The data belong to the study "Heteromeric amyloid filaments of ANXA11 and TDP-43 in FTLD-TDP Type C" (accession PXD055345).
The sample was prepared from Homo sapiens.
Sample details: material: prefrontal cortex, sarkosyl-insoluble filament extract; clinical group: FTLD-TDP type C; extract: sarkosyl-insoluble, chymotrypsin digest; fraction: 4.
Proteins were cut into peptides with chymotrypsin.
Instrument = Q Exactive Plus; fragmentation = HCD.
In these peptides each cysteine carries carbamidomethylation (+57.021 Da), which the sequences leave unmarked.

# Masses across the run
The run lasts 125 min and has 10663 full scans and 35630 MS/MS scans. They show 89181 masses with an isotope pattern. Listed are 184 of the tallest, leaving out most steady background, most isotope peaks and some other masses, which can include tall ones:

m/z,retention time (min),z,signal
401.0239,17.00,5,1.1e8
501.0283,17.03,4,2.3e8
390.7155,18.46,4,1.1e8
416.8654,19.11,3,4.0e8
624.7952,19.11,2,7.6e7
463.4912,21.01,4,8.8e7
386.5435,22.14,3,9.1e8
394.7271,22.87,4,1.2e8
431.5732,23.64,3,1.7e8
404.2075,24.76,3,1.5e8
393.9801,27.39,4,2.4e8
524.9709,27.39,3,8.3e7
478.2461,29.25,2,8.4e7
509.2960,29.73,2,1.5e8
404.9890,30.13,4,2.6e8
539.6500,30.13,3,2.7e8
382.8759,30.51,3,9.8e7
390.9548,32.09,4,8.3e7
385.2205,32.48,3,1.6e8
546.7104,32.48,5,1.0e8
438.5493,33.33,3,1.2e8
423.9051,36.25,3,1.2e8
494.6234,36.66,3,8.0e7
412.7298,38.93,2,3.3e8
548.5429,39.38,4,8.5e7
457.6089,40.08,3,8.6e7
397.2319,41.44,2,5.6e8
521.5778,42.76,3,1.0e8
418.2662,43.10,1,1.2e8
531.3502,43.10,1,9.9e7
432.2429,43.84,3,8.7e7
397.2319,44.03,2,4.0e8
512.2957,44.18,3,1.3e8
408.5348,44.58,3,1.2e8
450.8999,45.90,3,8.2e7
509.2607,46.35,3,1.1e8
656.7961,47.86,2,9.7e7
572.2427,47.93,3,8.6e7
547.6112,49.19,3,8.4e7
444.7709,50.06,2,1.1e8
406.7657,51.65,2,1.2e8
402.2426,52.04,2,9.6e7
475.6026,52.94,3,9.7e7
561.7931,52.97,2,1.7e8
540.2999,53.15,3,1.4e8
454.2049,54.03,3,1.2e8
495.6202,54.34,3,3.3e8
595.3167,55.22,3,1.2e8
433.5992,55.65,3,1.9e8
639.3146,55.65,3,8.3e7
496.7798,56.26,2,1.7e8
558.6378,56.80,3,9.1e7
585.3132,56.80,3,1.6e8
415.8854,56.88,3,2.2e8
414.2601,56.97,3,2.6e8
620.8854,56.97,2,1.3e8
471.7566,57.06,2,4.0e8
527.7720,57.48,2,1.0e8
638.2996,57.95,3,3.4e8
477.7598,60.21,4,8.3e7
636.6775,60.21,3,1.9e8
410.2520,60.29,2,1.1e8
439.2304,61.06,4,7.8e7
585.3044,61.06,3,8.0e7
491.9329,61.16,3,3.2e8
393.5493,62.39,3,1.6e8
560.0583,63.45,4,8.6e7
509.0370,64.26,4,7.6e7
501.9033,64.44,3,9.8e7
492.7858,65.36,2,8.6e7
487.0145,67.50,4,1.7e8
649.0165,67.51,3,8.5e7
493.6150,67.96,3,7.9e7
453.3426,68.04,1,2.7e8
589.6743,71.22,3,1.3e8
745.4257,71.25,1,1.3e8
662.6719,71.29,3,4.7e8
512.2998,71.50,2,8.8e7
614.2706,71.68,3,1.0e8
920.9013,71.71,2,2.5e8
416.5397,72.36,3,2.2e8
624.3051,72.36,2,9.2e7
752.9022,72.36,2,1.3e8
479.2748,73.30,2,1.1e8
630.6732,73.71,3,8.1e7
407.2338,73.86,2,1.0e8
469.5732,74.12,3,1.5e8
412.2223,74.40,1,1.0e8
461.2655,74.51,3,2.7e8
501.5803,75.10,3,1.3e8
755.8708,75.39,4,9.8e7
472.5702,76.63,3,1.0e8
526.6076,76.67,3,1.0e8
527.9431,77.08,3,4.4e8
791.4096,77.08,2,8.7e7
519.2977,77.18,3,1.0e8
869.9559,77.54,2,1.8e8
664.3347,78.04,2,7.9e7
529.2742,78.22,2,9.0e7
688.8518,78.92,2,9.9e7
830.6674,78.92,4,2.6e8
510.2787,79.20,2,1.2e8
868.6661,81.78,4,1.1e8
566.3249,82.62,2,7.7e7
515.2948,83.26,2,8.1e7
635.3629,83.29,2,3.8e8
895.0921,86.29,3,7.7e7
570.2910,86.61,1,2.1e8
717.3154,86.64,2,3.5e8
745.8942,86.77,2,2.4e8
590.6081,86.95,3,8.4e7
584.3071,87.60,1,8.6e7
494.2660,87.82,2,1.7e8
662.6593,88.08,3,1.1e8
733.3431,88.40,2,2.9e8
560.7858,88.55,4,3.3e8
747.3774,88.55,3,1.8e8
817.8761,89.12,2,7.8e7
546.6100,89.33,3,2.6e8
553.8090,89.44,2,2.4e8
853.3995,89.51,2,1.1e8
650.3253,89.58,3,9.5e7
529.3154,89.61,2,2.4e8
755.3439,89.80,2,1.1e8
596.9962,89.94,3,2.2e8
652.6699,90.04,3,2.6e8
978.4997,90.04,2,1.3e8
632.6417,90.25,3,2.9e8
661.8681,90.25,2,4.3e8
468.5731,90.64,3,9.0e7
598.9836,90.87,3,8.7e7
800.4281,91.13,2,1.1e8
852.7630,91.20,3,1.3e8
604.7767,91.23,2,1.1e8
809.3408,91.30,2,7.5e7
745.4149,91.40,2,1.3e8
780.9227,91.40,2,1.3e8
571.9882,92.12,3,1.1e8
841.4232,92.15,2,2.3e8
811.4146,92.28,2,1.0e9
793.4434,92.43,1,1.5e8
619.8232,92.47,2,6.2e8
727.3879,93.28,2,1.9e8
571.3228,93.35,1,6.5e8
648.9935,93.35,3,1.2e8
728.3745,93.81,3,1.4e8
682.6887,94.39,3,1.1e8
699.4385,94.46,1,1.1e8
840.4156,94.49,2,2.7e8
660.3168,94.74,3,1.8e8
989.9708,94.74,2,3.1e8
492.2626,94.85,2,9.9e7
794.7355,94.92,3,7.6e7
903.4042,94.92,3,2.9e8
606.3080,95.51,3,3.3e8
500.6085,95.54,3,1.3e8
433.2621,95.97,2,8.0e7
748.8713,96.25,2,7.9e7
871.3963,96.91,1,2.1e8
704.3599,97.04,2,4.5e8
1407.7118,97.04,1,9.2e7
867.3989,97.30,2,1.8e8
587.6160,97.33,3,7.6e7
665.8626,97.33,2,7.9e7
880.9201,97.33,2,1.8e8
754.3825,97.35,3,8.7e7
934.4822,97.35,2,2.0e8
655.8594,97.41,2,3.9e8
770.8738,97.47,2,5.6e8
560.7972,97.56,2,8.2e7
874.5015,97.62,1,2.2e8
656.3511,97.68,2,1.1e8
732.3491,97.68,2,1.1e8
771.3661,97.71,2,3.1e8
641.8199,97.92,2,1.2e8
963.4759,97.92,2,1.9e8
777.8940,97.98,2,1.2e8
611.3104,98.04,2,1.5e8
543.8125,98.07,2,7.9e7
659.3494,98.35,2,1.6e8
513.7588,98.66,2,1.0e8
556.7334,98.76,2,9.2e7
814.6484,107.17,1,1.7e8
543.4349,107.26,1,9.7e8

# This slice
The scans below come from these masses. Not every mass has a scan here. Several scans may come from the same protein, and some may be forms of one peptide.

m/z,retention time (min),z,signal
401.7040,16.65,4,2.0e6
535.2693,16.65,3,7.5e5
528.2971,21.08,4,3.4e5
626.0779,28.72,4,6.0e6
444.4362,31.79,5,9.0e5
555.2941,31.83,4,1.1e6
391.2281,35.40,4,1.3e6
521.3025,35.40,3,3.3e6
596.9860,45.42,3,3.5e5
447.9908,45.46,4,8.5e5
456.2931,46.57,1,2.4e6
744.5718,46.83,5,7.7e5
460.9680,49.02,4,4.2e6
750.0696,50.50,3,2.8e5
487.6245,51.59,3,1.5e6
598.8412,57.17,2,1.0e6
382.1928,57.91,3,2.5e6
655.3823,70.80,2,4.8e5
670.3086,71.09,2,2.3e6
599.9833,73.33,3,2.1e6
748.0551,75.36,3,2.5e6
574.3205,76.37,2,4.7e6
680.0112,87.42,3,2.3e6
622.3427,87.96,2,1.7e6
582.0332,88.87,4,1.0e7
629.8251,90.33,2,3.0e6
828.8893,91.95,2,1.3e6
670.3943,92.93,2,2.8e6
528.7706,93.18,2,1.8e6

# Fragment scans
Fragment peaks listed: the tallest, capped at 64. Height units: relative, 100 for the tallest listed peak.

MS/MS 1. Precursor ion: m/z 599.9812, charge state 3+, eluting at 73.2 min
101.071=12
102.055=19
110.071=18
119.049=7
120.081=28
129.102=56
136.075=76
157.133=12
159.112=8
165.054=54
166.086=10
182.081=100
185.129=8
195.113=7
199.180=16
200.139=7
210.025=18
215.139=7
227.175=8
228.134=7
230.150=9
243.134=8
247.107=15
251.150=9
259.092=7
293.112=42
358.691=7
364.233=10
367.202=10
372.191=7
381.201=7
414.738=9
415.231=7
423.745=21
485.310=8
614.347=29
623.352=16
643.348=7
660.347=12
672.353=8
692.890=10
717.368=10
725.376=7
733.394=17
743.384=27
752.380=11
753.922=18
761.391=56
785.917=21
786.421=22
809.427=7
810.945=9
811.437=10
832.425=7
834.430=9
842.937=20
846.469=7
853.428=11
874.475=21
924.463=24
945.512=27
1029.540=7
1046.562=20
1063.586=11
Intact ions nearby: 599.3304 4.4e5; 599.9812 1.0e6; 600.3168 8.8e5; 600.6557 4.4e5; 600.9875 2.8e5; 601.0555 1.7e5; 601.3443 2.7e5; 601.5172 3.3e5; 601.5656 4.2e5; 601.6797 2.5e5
Peaks accounted for: y1 182.08, y6 752.38, y7 853.43, y8 924.46, y14²⁺ 842.94, b5 660.35, b6 761.39, b6²⁺ 381.20, b7 874.48, b8 945.51, b9 1046.56, b11²⁺ 623.35, y2-H2O 293.11, b6-H2O 743.38, b6-H2O²⁺ 372.19, b9-NH3 1029.54, b11-H2O²⁺ 614.35, a6 733.39, int LA-CO 157.13, int LA 185.13, int KA 200.14, int TL 215.14, int TK 230.15, int IE 243.13, int EE 259.09, E immonium 102.06, F immonium 120.08, Y immonium 136.08
Peptide candidates: {"IFRENTLATKAIEEY": "firm"}

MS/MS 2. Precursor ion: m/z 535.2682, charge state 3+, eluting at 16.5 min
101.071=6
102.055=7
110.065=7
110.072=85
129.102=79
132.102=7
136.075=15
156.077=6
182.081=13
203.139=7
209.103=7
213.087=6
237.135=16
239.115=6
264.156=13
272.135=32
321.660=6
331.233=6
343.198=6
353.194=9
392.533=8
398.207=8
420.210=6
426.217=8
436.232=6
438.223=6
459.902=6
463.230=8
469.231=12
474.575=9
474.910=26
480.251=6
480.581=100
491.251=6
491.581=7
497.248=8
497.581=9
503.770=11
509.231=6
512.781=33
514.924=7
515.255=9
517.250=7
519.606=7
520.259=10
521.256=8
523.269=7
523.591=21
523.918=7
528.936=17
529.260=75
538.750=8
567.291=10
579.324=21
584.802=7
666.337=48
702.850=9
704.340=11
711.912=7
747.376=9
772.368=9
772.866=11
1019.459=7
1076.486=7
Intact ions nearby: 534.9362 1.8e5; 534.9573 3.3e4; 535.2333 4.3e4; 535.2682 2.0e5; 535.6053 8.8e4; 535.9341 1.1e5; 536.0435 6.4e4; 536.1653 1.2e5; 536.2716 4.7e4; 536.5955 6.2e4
Peaks accounted for: y1 182.08, y4 567.29, y5 704.34, y8 1019.46, y9 1076.49, y9²⁺ 538.75, y11²⁺ 666.34, b2 272.14, b4²⁺ 264.16, b3-H2O 353.19, b12-NH3²⁺ 702.85, prec-H2O³⁺ 528.94, prec-NH3³⁺ 529.26, int HRTQ 523.27, Q immonium 101.07, H immonium 110.07, Y immonium 136.08
Peptide candidates: {"RDVRGPSMHRTQY picked at isotope +1": "firm"}

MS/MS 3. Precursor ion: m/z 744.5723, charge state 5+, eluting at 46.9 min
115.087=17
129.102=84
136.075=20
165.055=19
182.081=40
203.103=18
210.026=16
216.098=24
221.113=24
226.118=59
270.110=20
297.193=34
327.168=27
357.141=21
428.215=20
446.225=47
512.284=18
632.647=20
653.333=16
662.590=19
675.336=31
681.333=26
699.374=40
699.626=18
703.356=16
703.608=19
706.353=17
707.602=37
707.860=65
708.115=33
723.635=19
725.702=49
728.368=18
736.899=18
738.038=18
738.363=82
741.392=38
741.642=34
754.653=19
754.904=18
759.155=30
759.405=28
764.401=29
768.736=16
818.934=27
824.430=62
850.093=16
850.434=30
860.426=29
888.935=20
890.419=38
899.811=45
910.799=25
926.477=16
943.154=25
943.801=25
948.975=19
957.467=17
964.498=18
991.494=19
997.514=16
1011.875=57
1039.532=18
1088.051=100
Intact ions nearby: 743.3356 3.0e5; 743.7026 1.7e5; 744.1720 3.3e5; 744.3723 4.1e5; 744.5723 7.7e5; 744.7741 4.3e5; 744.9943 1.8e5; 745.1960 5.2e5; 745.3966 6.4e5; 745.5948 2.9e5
Peaks accounted for: y1 182.08, y16²⁺ 818.93, y19²⁺ 926.48, y21²⁺ 1039.53, y22²⁺ 1088.05, y22³⁺ 725.70, y25³⁺ 824.43, y28³⁺ 910.80, y29³⁺ 943.15, b2 216.10, b9 890.42, b31³⁺ 991.49, b3-NH3 327.17, b5-H2O 512.28, b7-H2O 728.37, int PGD 270.11, int PAK 297.19, int PGDS 357.14, Y immonium 136.08
Peptide candidates: {"SQKSVSESGPGDSPAKPPEGSAGVARSQPPVAHAGQVY picked at isotope +2": "good"}

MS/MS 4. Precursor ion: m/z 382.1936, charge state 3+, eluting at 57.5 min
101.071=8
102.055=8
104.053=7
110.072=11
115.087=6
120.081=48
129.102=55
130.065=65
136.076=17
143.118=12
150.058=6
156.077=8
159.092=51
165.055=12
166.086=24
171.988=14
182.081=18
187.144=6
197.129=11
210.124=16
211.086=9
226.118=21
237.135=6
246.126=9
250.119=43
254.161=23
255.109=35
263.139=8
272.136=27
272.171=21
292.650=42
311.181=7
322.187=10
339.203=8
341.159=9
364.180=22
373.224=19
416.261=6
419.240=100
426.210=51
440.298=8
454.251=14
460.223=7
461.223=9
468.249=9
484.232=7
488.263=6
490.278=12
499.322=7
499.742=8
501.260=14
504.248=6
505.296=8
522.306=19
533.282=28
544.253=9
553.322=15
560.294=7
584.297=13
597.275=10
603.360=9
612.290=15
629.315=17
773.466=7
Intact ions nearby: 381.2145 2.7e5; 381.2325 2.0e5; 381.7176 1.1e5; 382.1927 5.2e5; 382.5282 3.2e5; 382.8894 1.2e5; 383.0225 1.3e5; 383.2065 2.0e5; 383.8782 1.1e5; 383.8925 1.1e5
Peaks accounted for: y1 166.09, y2 322.19, y3 419.24, y3²⁺ 210.12, y4 533.28, b2 272.14, b4 426.21, b5 612.29, b2-NH3 255.11, a5 584.30, int RPG 311.18, int PGW 341.16, F immonium 120.08, W immonium 159.09
Peptide candidates: {"DRPGWNPRF": "firm"}

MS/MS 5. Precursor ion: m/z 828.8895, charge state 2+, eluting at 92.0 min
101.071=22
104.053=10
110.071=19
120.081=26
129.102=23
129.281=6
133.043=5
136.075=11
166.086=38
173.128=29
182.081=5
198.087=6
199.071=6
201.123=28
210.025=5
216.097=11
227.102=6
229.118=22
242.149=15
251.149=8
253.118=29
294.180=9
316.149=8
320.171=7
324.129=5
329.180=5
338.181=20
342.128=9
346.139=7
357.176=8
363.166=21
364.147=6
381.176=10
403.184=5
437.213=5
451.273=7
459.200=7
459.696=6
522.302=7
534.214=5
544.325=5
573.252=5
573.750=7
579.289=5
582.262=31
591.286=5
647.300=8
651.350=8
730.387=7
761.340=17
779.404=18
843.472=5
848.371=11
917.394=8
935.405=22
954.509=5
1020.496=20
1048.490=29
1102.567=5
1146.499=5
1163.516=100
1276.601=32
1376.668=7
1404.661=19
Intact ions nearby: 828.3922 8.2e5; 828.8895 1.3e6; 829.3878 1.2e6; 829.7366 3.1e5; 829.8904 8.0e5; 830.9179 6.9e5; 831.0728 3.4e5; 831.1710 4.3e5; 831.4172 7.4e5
Peaks accounted for: y1 166.09, y2 253.12, y3 381.18, b4 534.21, b5 647.30, b6 761.34, b7 848.37, b8 935.41, b9 1048.49, b10 1163.52, b10²⁺ 582.26, b11 1276.60, b12 1404.66, y3-H2O 363.17, y3-NH3 364.15, y12-H2O 1376.67, b8-H2O 917.39, b8-H2O²⁺ 459.20, b8-NH3²⁺ 459.70, b10-NH3 1146.50, b10-H2O²⁺ 573.25, b10-NH3²⁺ 573.75, a9 1020.50, int SI-CO 173.13, int QS-H2O 198.09, int SI 201.12, int QS 216.10, int DL 229.12, int LQ 242.15, int SID 316.15, int LQS 329.18, int DLQ 357.18, int SSID 403.18, Q immonium 101.07, M immonium 104.05, F immonium 120.08
Peptide candidates: {"MMRDLNSSIDLQSF": "firm"}

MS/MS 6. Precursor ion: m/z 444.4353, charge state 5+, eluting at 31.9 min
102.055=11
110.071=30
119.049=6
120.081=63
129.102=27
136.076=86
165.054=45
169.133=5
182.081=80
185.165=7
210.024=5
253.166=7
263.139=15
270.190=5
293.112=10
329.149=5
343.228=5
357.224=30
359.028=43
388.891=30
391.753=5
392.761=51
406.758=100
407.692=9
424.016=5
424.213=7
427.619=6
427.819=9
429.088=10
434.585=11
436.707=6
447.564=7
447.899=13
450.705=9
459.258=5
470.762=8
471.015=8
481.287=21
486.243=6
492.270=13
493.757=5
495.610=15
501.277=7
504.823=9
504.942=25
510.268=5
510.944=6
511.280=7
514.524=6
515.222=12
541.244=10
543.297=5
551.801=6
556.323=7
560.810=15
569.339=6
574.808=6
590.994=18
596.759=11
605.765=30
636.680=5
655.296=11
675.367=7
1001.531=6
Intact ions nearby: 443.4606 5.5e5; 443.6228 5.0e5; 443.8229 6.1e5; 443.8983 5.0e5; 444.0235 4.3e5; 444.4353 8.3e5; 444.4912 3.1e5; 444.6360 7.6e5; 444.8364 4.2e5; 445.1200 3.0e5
Peaks accounted for: y1 182.08, y9²⁺ 541.24, y10²⁺ 605.77, y11²⁺ 655.30, b2 270.19, b6²⁺ 357.22, b7²⁺ 406.76, b9²⁺ 504.82, b10²⁺ 569.34, b16³⁺ 590.99, b17³⁺ 636.68, y2-H2O 293.11, y10-H2O²⁺ 596.76, b2-NH3 253.17, E immonium 102.06, H immonium 110.07, Y immonium 136.08
Peptide candidates: {"LRRTVSVPVEGRPHGEHEY": "firm"}

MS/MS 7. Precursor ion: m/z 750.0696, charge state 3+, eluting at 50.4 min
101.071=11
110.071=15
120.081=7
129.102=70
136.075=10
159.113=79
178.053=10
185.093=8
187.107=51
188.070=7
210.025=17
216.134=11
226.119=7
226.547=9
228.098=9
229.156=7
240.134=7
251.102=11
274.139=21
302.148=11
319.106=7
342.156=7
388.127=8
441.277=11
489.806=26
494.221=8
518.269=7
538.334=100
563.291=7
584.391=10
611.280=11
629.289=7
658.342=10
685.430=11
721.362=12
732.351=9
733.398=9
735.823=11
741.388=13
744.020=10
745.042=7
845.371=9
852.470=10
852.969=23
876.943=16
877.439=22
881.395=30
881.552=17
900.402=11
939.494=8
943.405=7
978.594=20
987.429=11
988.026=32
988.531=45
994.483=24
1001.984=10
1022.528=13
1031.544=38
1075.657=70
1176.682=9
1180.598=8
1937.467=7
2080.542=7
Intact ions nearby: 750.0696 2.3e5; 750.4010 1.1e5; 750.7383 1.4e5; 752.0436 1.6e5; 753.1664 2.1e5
Peaks accounted for: y5 584.39, y6 685.43, y8 881.55, y8²⁺ 441.28, y9 978.59, y9²⁺ 489.81, y10 1075.66, y10²⁺ 538.33, y16²⁺ 852.47, y18²⁺ 939.49, y19²⁺ 988.03, y20²⁺ 1031.54, b2 187.11, b3 274.14, y20-H2O²⁺ 1022.53, a2 159.11, int SP 185.09, int PSSQQT 629.29, Q immonium 101.07, y19²⁺ 13C 988.53
Peptide candidates: {"SVSPSSPSSQQTPPPVTPRAKL": "good"}

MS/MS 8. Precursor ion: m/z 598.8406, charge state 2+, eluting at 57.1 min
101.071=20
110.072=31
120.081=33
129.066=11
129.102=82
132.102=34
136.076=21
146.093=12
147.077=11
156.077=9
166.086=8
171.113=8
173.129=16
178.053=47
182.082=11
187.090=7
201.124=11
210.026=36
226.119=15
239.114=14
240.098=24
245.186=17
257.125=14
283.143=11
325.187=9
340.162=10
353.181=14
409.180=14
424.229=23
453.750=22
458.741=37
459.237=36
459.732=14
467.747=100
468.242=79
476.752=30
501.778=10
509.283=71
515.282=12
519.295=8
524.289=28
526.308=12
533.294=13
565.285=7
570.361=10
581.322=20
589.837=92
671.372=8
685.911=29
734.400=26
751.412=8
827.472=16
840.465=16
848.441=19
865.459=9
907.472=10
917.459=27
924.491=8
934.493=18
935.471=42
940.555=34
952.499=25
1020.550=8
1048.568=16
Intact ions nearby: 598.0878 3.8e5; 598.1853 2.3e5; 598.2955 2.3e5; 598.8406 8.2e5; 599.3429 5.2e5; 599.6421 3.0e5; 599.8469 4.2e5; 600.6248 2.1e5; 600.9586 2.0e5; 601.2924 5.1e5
Peaks accounted for: y1 132.10, y2 245.19, y6 671.37, y7 827.47, y8 940.56, b2 257.13, b4 526.31, b6 751.41, b7 865.46, b8 952.50, b8²⁺ 476.75, b9²⁺ 533.29, b2-H2O 239.11, b2-NH3 240.10, b3-NH3 353.18, b4-NH3 509.28, b6-NH3 734.40, b7-NH3 848.44, b7-H2O²⁺ 424.23, b8-H2O 934.49, b8-NH3 935.47, b8-H2O²⁺ 467.75, b8-NH3²⁺ 468.24, b9-H2O²⁺ 524.29, a1 101.07, prec-H2O²⁺ 589.84, int SL-CO 173.13, int SL 201.12, int PQ 226.12, int PQN 340.16
Peptide candidates: {"QQLRPQNSLL": "firm"}

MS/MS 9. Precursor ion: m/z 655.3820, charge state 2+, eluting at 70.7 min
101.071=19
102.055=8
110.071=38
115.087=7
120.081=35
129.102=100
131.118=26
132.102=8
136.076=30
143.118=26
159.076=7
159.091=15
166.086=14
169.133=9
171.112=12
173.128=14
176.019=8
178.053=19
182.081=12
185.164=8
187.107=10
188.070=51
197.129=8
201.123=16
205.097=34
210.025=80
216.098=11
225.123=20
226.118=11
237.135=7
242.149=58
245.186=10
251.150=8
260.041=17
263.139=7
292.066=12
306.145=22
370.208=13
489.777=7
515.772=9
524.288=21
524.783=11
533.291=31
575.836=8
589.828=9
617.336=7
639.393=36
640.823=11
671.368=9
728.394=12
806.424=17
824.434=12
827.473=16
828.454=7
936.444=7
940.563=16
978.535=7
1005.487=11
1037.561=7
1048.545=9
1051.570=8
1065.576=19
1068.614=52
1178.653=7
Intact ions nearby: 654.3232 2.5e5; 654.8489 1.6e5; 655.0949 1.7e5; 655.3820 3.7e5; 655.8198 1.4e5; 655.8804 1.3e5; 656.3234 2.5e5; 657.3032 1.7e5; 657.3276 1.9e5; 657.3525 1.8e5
Against scan 8, this peptide measures about 113.08 Da heavier. Recurring here: that scan's y1, y2, y6, y7 and y8. Shifted by that mass, divided by the ion's charge: scan 8's b2 to 370.21 (b3 here), b4 to 639.39 (b5 here), b7 to 978.54 (b8 here), b8 to 1065.58 (b9 here), b8²⁺ to 533.29 (b9²⁺ here).
Peaks accounted for: y1 132.10, y2 245.19, y6 671.37, y7 827.47, y8 940.56, y9 1068.61, b2 242.15, b3 370.21, b5 639.39, b8 978.54, b8²⁺ 489.78, b9 1065.58, b9²⁺ 533.29, b10 1178.65, b10²⁺ 589.83, b2-NH3 225.12, b9-NH3 1048.55, b9-H2O²⁺ 524.29, b9-NH3²⁺ 524.78, Q immonium 101.07
Peptide candidates: {"LQQLRPQNSLL": "firm"}

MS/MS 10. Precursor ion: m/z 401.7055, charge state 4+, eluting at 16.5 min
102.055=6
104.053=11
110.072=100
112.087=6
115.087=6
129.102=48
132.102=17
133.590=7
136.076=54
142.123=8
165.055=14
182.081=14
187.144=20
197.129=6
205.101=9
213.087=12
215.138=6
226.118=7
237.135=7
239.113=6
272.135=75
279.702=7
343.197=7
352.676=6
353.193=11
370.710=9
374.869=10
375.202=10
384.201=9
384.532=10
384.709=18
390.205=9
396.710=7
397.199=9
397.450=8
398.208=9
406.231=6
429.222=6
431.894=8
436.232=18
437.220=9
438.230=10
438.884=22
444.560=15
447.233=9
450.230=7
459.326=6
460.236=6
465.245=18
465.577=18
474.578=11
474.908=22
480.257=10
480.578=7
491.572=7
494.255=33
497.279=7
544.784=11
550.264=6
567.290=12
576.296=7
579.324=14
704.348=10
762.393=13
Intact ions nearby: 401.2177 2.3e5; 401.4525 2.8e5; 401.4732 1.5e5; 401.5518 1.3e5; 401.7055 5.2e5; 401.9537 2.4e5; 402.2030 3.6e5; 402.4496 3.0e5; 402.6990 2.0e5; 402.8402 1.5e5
Peaks accounted for: y1 182.08, y4 567.29, y5 704.35, y5²⁺ 352.68, y11³⁺ 444.56, b2 272.14, b7²⁺ 384.71, b8²⁺ 450.23, b10³⁺ 398.21, b11³⁺ 431.89, b12³⁺ 474.58, y4-NH3 550.26, b3-H2O 353.19, prec-NH3⁴⁺ 397.20, M immonium 104.05, H immonium 110.07, R-NH3 immonium 112.09, Y immonium 136.08, prec-NH3⁴⁺ 13C 397.45, b12³⁺ 13C 474.91
Peptide candidates: {"RDVRGPSMHRTQY picked at isotope +1": "firm"}

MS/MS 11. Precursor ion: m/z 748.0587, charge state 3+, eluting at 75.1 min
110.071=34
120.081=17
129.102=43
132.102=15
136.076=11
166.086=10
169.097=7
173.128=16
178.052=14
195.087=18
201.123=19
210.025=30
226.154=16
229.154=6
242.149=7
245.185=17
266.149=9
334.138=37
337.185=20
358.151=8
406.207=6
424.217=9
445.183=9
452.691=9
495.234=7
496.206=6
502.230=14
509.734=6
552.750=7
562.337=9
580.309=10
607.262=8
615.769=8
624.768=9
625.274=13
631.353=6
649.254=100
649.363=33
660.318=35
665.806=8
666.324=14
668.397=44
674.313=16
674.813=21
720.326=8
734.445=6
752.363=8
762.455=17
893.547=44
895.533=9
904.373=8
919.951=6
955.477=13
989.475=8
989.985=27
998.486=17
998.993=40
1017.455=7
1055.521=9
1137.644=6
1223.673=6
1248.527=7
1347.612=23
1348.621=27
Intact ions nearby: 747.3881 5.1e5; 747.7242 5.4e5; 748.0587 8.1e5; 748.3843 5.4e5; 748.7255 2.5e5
Peaks accounted for: y1 132.10, y2 245.19, y7 668.40, y9 893.55, b2 195.09, b3 358.15, b4 445.18, b6 660.32, b8 904.37, b8²⁺ 452.69, b9 1017.46, b10²⁺ 552.75, b12 1248.53, b12²⁺ 624.77, b13 1347.61, b13²⁺ 674.31, b20²⁺ 998.49, b12-H2O²⁺ 615.77, b13-NH3²⁺ 665.81, b20-H2O²⁺ 989.48, b20-NH3²⁺ 989.99, int PPA 266.15, int PPAA 337.19, int PPAAS 424.22, int PKPPAA 562.34, H immonium 110.07, Y immonium 136.08, b12²⁺ 13C 625.27, b13²⁺ 13C 674.81, b20²⁺ 13C 998.99, b13 13C 1348.62
Peptide candidates: {"HGYSKSEDLSSGVPKPPAASIL picked at isotope +2": "firm"}

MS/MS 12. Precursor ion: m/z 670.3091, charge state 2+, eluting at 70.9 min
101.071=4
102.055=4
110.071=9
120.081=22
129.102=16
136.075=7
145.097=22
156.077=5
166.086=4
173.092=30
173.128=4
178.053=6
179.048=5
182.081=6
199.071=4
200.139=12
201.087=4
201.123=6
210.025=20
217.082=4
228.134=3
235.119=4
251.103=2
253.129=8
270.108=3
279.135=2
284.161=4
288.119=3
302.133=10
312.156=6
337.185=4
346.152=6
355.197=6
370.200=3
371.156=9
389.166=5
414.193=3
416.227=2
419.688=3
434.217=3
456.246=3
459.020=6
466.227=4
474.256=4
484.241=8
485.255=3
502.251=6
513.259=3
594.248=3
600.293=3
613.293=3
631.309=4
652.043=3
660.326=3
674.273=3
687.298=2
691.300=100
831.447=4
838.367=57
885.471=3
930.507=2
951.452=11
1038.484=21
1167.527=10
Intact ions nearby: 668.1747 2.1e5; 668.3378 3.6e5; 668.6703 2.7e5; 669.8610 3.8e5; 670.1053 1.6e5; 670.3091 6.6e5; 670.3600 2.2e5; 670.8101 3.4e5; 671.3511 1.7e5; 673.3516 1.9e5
Peaks accounted for: y1 179.05, y3 434.22, y4 594.25, y5 691.30, y5²⁺ 346.15, y6 838.37, y6²⁺ 419.69, y7 951.45, y8 1038.48, y9 1167.53, b2 173.09, b3 302.13, b4 389.17, b5 502.25, y5-NH3 674.27, b4-H2O 371.16, b5-H2O 484.24, b6-H2O 631.31, a2 145.10, a5 474.26, int SL-CO 173.13, int ES-H2O 199.07, int AE 201.09, int SL 201.12, int ES 217.08, int AES-H2O 270.11, int AES 288.12, int PCR 414.19, int PCRV 513.26, E immonium 102.06, F immonium 120.08
Peptide candidates: {"TAESLFPCRVC": "firm"}

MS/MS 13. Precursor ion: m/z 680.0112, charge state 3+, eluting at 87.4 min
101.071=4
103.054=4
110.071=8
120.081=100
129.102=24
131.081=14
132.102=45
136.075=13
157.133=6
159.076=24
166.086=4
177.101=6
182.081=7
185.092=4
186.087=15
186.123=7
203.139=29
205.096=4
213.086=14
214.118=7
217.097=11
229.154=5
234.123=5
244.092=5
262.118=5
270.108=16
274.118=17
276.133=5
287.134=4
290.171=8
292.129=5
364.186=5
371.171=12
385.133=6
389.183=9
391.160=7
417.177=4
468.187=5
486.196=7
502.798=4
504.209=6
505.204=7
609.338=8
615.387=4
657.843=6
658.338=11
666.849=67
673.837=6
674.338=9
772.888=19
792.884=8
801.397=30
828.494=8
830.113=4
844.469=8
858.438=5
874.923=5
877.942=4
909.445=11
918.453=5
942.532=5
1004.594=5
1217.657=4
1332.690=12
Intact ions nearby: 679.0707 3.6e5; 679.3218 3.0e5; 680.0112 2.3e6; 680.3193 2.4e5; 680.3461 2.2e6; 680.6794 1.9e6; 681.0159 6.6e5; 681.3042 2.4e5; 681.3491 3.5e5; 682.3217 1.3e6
Peaks accounted for: y1 132.10, y2 203.14, y3 290.17, b6 615.39, b8 828.49, b9 942.53, b11 1217.66, b11²⁺ 609.34, b12 1332.69, b12²⁺ 666.85, b14²⁺ 772.89, b15²⁺ 801.40, b16²⁺ 874.92, b17²⁺ 918.45, b12-H2O²⁺ 657.84, b12-NH3²⁺ 658.34, b15-NH3²⁺ 792.88, b17-H2O²⁺ 909.45, prec-NH3³⁺ 674.34, int SA-CO 131.08, int SA 159.08, int GF-CO 177.10, int DP-CO 185.09, int NV-CO 186.12, int GF 205.10, int DP 213.09, int NV 214.12, int NF-CO 234.12, int QD 244.09, int NF 262.12, int PDG 270.11, int GFS-H2O 274.12, int FQ 276.13, int GFS 292.13, int DPDG 385.13, int FQD 391.16, int PDGF 417.18, int PDGFS 504.21, int NFQD 505.20, Q immonium 101.07, F immonium 120.08
Peptide candidates: {"GSTKKINVNFQDPDGFSAL": "firm"}

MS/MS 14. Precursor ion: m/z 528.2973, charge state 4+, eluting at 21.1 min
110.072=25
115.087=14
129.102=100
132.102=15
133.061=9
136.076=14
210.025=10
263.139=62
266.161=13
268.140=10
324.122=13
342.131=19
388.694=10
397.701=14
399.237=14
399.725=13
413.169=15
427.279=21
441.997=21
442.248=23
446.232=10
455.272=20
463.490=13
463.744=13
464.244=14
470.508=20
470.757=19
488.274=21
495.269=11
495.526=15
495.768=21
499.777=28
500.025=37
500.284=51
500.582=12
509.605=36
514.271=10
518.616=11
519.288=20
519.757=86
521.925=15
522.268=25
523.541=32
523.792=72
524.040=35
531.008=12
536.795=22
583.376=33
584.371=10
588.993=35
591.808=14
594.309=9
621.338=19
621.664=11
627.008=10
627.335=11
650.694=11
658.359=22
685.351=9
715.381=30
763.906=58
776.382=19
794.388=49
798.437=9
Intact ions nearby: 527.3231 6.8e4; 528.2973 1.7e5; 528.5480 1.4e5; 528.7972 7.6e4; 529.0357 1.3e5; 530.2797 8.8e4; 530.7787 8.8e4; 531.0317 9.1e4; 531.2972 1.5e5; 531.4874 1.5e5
Peaks accounted for: y1 132.10, y9²⁺ 536.80, y10²⁺ 594.31, y11²⁺ 658.36, y12²⁺ 715.38, y13²⁺ 763.91, y13³⁺ 509.61, b4 455.27, b5 583.38, b9²⁺ 519.29, b15³⁺ 588.99, b16³⁺ 627.01, b2-NH3 268.14, a4 427.28, prec-H2O⁴⁺ 523.54, prec-NH3⁴⁺ 523.79, prec-NH3⁴⁺ 13C 524.04
Peptide candidates: {"QRAVKPNKDNSRRVDNVL picked at isotope +1": "firm"}

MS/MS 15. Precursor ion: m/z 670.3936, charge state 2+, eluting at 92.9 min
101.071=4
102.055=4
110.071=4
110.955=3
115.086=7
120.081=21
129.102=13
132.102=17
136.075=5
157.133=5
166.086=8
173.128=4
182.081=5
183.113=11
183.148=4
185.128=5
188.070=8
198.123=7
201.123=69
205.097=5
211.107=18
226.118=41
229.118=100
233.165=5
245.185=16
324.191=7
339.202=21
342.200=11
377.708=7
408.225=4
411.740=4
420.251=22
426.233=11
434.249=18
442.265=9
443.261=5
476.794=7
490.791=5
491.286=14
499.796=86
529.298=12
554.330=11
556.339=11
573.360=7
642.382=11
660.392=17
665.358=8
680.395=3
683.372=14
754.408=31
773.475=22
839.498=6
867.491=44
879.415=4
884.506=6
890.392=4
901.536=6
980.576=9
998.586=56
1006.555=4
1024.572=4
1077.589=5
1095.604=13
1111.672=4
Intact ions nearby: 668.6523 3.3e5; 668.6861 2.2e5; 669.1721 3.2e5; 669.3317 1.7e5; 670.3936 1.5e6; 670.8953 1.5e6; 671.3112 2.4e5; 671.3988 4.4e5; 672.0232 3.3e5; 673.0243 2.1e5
Peaks accounted for: y1 132.10, y2 245.19, y5 573.36, y6 660.39, y7 773.48, y8 901.54, y9 998.59, y9²⁺ 499.80, y10 1111.67, y10²⁺ 556.34, b2 229.12, b3 342.20, b6 680.40, b9 1024.57, b10 1095.60, y6-H2O 642.38, y8-NH3 884.51, y8-H2O²⁺ 442.27, y9-H2O 980.58, y9-H2O²⁺ 490.79, y9-NH3²⁺ 491.29, b2-H2O 211.11, b3-H2O 324.19, b9-H2O 1006.56, b10-H2O 1077.59, a1 102.06, a2 201.12, int AL-CO 157.13, int AL 185.13, int PQ-CO 198.12, int PQ 226.12, int LPQ 339.20, int PQLS 426.23, int PQLSK 554.33, int PQLSKE 683.37, Q immonium 101.07
Peptide candidates: {"EVLPQLSKEALL": "firm"}

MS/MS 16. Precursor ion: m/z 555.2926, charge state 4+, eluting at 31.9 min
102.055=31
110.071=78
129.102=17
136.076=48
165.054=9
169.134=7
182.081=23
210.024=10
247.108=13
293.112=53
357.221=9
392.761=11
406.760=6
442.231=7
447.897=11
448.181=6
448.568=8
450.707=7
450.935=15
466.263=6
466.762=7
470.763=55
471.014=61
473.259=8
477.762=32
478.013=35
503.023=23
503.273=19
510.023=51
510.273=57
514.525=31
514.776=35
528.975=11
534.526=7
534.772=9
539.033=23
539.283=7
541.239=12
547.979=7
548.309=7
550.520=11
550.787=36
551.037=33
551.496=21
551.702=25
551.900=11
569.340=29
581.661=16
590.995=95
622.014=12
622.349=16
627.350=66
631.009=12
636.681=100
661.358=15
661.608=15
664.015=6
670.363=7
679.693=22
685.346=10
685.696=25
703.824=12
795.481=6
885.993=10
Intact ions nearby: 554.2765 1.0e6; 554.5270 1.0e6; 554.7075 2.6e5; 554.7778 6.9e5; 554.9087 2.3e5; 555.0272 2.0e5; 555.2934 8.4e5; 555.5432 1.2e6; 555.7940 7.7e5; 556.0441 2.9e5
Same neutral mass as scan 6, in a different charge state and at about the same time. Recurring here: that scan's b6²⁺, b7²⁺, b10²⁺, b16³⁺, b17³⁺, y1 and y9²⁺.
Peaks accounted for: y1 182.08, y3 448.18, y9²⁺ 541.24, y12²⁺ 703.82, b6²⁺ 357.22, b7²⁺ 406.76, b10²⁺ 569.34, b12³⁺ 450.94, b14³⁺ 528.98, b15³⁺ 547.98, b16²⁺ 885.99, b16³⁺ 591.00, b17³⁺ 636.68, b18³⁺ 679.69, y2-H2O 293.11, b7-NH3 795.48, prec-H2O⁴⁺ 550.79, prec-NH3⁴⁺ 551.04, E immonium 102.06, H immonium 110.07, Y immonium 136.08, b15³⁺ 13C 548.31
Peptide candidates: {"LRRTVSVPVEGRPHGEHEY": "firm"}

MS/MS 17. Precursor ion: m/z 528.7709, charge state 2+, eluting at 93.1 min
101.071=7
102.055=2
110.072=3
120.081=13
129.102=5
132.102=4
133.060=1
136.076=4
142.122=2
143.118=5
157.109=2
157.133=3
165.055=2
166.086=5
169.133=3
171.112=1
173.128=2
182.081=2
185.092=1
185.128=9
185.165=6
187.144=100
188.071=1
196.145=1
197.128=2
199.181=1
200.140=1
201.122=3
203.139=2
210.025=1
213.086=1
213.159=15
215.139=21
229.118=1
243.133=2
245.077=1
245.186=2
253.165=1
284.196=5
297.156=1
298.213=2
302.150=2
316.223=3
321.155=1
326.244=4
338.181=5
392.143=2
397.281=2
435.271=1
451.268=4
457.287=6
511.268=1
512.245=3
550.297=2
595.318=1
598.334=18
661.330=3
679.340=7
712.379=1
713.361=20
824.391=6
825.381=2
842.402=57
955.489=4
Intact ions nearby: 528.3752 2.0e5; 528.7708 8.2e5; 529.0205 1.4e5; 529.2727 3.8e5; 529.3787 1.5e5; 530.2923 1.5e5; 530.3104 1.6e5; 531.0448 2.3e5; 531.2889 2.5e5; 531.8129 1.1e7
Peaks accounted for: y1 182.08, y2 338.18, y3 451.27, y4 598.33, y5 713.36, y6 842.40, y7 955.49, b2 215.14, y2-NH3 321.16, y6-H2O 824.39, y6-NH3 825.38, b2-H2O 197.13, a2 187.14, int LE 243.13, int ED 245.08, int EDF 392.14, E immonium 102.06, F immonium 120.08, Y immonium 136.08
Peptide candidates: {"TLEDFLRY": "firm"}

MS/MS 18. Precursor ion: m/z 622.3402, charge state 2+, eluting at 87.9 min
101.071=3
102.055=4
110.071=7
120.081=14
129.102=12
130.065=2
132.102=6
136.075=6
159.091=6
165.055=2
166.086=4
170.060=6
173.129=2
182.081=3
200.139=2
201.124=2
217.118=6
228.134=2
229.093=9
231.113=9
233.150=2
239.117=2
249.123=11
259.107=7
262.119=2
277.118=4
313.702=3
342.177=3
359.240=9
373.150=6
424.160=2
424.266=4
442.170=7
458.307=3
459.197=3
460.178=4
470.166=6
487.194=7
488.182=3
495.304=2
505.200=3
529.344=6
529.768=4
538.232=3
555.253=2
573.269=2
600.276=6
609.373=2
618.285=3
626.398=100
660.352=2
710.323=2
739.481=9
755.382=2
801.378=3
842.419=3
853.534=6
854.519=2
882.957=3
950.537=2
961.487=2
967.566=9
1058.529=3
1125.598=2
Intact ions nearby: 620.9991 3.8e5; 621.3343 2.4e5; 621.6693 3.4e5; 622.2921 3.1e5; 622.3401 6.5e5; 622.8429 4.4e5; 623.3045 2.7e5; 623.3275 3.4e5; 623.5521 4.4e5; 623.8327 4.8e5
Peaks accounted for: y1 132.10, y3 359.24, y4 458.31, y5 529.34, y6 626.40, y6²⁺ 313.70, y7 739.48, y9 967.57, b2 277.12, b4 505.20, b5 618.29, y6-NH3 609.37, y9-NH3 950.54, b2-H2O 259.11, b3-H2O 373.15, b4-H2O 487.19, b4-NH3 488.18, b5-H2O 600.28, a1 102.06, a2 249.12, int NL-CO 200.14, int NL 228.13, int NN 229.09, int FN 262.12, int NNL 342.18, int PAVR 424.27, int PAVRA 495.30, F immonium 120.08
Peptide candidates: {"EFNNLPAVRAL": "firm"}

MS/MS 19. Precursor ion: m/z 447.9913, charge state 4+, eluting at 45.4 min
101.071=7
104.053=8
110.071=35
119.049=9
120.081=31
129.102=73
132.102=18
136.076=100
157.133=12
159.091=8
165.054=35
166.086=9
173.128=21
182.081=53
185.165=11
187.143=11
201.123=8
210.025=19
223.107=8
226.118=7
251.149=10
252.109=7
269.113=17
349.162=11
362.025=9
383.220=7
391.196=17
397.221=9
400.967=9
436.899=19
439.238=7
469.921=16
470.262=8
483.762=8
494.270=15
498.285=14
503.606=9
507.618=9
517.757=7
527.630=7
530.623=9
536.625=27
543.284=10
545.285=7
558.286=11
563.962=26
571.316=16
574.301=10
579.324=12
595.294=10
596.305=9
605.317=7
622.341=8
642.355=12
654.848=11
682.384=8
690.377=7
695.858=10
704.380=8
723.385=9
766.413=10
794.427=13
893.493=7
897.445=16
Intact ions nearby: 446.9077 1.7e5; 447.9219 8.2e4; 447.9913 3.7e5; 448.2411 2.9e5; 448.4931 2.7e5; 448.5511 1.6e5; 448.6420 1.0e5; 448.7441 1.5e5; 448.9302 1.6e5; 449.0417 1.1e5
Peaks accounted for: y1 182.08, y2 269.11, y6 766.41, y7 897.45, y8²⁺ 517.76, y9²⁺ 574.30, y11²⁺ 695.86, y14³⁺ 563.96, b6 642.36, b11²⁺ 654.85, b11³⁺ 436.90, b12²⁺ 704.38, b12³⁺ 469.92, b13³⁺ 507.62, b14³⁺ 536.63, a2 129.10, int IS-CO 173.13, int IS 201.12, int LH 251.15, int KDLH 494.27, M immonium 104.05, H immonium 110.07, Y immonium 136.08
Peptide candidates: {"VGNKKDLHMERVISY": "firm"}

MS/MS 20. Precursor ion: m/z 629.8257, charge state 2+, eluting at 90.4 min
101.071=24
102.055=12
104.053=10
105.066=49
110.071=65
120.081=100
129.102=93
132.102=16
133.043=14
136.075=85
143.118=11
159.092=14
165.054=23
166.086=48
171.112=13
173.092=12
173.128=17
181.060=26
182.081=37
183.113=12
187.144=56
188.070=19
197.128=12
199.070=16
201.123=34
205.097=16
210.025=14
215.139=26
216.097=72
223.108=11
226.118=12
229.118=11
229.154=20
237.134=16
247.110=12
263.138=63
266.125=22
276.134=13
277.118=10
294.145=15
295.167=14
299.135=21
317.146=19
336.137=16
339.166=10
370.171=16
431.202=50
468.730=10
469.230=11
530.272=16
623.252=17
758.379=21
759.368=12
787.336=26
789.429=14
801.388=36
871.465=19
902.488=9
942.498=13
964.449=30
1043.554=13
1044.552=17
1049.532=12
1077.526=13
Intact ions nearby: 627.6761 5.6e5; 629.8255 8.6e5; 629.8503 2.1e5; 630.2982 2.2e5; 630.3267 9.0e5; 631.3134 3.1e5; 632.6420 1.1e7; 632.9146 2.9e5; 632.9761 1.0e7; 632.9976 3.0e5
Peaks accounted for: y1 166.09, y2 294.15, y3 431.20, y4 530.27, y6 758.38, y7 871.47, y8 942.50, y9 1043.55, b2 216.10, b3 317.15, y2-H2O 276.13, y2-NH3 277.12, b2-NH3 199.07, b3-H2O 299.14, b4-H2O 370.17, Q immonium 101.07, H immonium 110.07, F immonium 120.08, y9 13C 1044.55
Peptide candidates: {"SQTALDIVHQF": "firm"}

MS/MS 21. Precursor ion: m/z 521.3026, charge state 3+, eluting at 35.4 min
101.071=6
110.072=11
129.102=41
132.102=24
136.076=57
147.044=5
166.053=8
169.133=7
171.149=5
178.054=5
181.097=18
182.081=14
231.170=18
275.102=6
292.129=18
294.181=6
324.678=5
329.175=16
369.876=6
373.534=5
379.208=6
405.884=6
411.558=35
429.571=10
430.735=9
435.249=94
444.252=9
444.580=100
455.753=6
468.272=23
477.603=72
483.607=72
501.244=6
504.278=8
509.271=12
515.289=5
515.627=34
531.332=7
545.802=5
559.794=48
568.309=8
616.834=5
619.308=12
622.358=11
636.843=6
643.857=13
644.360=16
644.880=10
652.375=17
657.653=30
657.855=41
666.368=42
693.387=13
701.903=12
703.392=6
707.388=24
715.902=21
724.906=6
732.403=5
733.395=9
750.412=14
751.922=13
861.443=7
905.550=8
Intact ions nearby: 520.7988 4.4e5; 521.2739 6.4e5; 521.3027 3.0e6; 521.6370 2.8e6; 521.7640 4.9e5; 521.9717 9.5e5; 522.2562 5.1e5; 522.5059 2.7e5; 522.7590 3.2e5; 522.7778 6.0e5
Peaks accounted for: y1 132.10, y2 231.17, y8 905.55, y9²⁺ 531.33, y12²⁺ 703.39, b4 501.24, b5²⁺ 329.18, b7²⁺ 455.75, b8²⁺ 504.28, b9²⁺ 568.31, b10²⁺ 616.83, b11²⁺ 666.37, b12²⁺ 715.90, b9-NH3²⁺ 559.79, b11-NH3²⁺ 657.86, b12-NH3²⁺ 707.39, prec-NH3³⁺ 515.63, Q immonium 101.07
Peptide candidates: {"RQSERPRPQPVVL": "firm"}

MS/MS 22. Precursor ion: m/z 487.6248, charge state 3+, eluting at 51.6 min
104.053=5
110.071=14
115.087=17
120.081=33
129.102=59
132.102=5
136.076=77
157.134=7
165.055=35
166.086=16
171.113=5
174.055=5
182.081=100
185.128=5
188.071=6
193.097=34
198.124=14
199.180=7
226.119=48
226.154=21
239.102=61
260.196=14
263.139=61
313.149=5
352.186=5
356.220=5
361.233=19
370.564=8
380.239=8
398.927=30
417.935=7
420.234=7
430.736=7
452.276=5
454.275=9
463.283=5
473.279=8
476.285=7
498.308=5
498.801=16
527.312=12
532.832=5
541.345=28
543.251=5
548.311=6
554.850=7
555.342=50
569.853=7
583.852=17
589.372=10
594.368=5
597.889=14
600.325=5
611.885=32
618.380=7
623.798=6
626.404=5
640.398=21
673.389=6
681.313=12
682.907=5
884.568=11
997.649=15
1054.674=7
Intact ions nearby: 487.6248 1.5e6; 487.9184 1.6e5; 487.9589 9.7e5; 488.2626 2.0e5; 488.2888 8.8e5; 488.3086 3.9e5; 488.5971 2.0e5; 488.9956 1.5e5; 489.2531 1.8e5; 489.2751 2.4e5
Peaks accounted for: y1 182.08, y2 239.10, y3 352.19, y11²⁺ 618.38, b2 226.12, b3 313.15, b8²⁺ 463.28, b9²⁺ 498.80, b10²⁺ 555.34, b11²⁺ 611.89, b12²⁺ 640.40, b8-H2O²⁺ 454.28, a2 198.12, int IA-CO 157.13, int LG 171.11, int IA 185.13, Y immonium 136.08
Peptide candidates: {"PQSKSRKIAILGY": "firm"}

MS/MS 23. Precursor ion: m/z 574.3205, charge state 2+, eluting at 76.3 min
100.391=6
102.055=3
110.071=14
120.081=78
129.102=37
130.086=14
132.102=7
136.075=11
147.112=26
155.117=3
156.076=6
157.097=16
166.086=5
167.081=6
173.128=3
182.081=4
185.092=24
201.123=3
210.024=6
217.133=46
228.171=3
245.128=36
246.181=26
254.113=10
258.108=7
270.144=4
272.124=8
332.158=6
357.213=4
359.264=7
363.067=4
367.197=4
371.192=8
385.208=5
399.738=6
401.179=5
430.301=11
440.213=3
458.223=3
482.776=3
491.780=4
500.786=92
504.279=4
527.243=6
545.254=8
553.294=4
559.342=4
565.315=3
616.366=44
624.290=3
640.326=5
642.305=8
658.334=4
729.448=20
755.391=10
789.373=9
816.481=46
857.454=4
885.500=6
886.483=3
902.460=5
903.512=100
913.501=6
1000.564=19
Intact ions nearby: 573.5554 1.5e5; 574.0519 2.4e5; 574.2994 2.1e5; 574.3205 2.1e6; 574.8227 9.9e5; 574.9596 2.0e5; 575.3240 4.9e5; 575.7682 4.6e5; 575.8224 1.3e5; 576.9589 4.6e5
Peaks accounted for: y1 147.11, y2 246.18, y3 359.26, y4 430.30, y5 559.34, y6 616.37, y7 729.45, y8 816.48, y9 903.51, y10 1000.56, y10²⁺ 500.79, b2 245.13, b3 332.16, b8 789.37, b9 902.46, y1-H2O 129.10, y1-NH3 130.09, y2-H2O 228.17, y8-H2O²⁺ 399.74, y9-H2O 885.50, y9-NH3 886.48, y10-H2O²⁺ 491.78, b4-H2O 401.18, a2 217.13, prec-H2O²⁺ 565.32, int PS-CO 157.10, int PS-H2O 167.08, int SL-CO 173.13, int PS 185.09, int SL 201.12, int PSS-H2O 254.11, int GEA 258.11, int PSS 272.12, int LGEA 371.19, int PSSL 385.21, E immonium 102.06, F immonium 120.08
Peptide candidates: {"FPSSLGEAIVK": "firm"}

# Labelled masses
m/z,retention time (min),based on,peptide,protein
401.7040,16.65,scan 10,RDVRGPSMHRTQY picked at isotope +1,SYNGAP1
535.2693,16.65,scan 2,RDVRGPSMHRTQY picked at isotope +1,SYNGAP1
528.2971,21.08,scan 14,QRAVKPNKDNSRRVDNVL picked at isotope +1,SYNGAP1
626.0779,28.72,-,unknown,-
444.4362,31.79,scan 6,LRRTVSVPVEGRPHGEHEY,SYNGAP1
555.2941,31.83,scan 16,LRRTVSVPVEGRPHGEHEY,SYNGAP1
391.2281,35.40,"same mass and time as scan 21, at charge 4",RQSERPRPQPVVL,SYNGAP1
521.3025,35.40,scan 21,RQSERPRPQPVVL,SYNGAP1
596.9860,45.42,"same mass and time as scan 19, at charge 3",VGNKKDLHMERVISY,RHEB
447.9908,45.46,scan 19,VGNKKDLHMERVISY,RHEB
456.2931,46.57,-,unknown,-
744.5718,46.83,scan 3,SQKSVSESGPGDSPAKPPEGSAGVARSQPPVAHAGQVY picked at isotope +2,CASKIN1
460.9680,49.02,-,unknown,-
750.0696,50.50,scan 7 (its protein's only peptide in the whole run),SVSPSSPSSQQTPPPVTPRAKL,DOCK1 (rests on one peptide)
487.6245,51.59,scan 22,PQSKSRKIAILGY,RHEB
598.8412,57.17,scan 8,QQLRPQNSLL,PHF24
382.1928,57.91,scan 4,DRPGWNPRF,SYNGAP1
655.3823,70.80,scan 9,LQQLRPQNSLL,PHF24
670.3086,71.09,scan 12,TAESLFPCRVC,PHF24
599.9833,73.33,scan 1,IFRENTLATKAIEEY,SYNGAP1 (or a close relative)
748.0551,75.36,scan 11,HGYSKSEDLSSGVPKPPAASIL picked at isotope +2,SYNGAP1
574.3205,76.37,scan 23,FPSSLGEAIVK,CASKIN1
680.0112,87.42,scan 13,GSTKKINVNFQDPDGFSAL,CASKIN1
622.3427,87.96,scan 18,EFNNLPAVRAL,SYNGAP1
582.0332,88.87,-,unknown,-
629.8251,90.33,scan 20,SQTALDIVHQF,CASKIN1
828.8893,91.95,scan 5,MMRDLNSSIDLQSF,SYNGAP1
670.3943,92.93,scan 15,EVLPQLSKEALL,SYNGAP1
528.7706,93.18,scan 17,TLEDFLRY,PHF24

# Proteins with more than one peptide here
- Scans 1, 2, 4, 5, 6, 10, 11, 14, 15, 16, 18 and 21: 10 peptides of Ras/Rap GTPase-activating protein SynGAP (SYNGAP1, Q96PV0). These scans cover residues 22-34, 40-48, 82-100, 247-264, 313-323, 483-497, 698-709, 736-748, 759-772 and 980-1001 of its 1343 residues. 1 of the peptides could also come from a close relative.
- Scans 3, 13, 20 and 23: 4 peptides of Caskin-1 (CASKIN1, Q8WXD9). These scans cover residues 35-53, 254-264, 337-347 and 420-457 of its 1431 residues.
- Scans 8, 9, 12 and 17: 4 peptides of PHD finger protein 24 (PHF24, Q9UPV7). These scans cover residues 140-150, 219-226 and 277-287 of its 400 residues.
- Scans 19 and 22: 2 peptides of GTP-binding protein Rheb (RHEB, Q15382). These scans cover residues 2-14 and 117-131 of its 184 residues.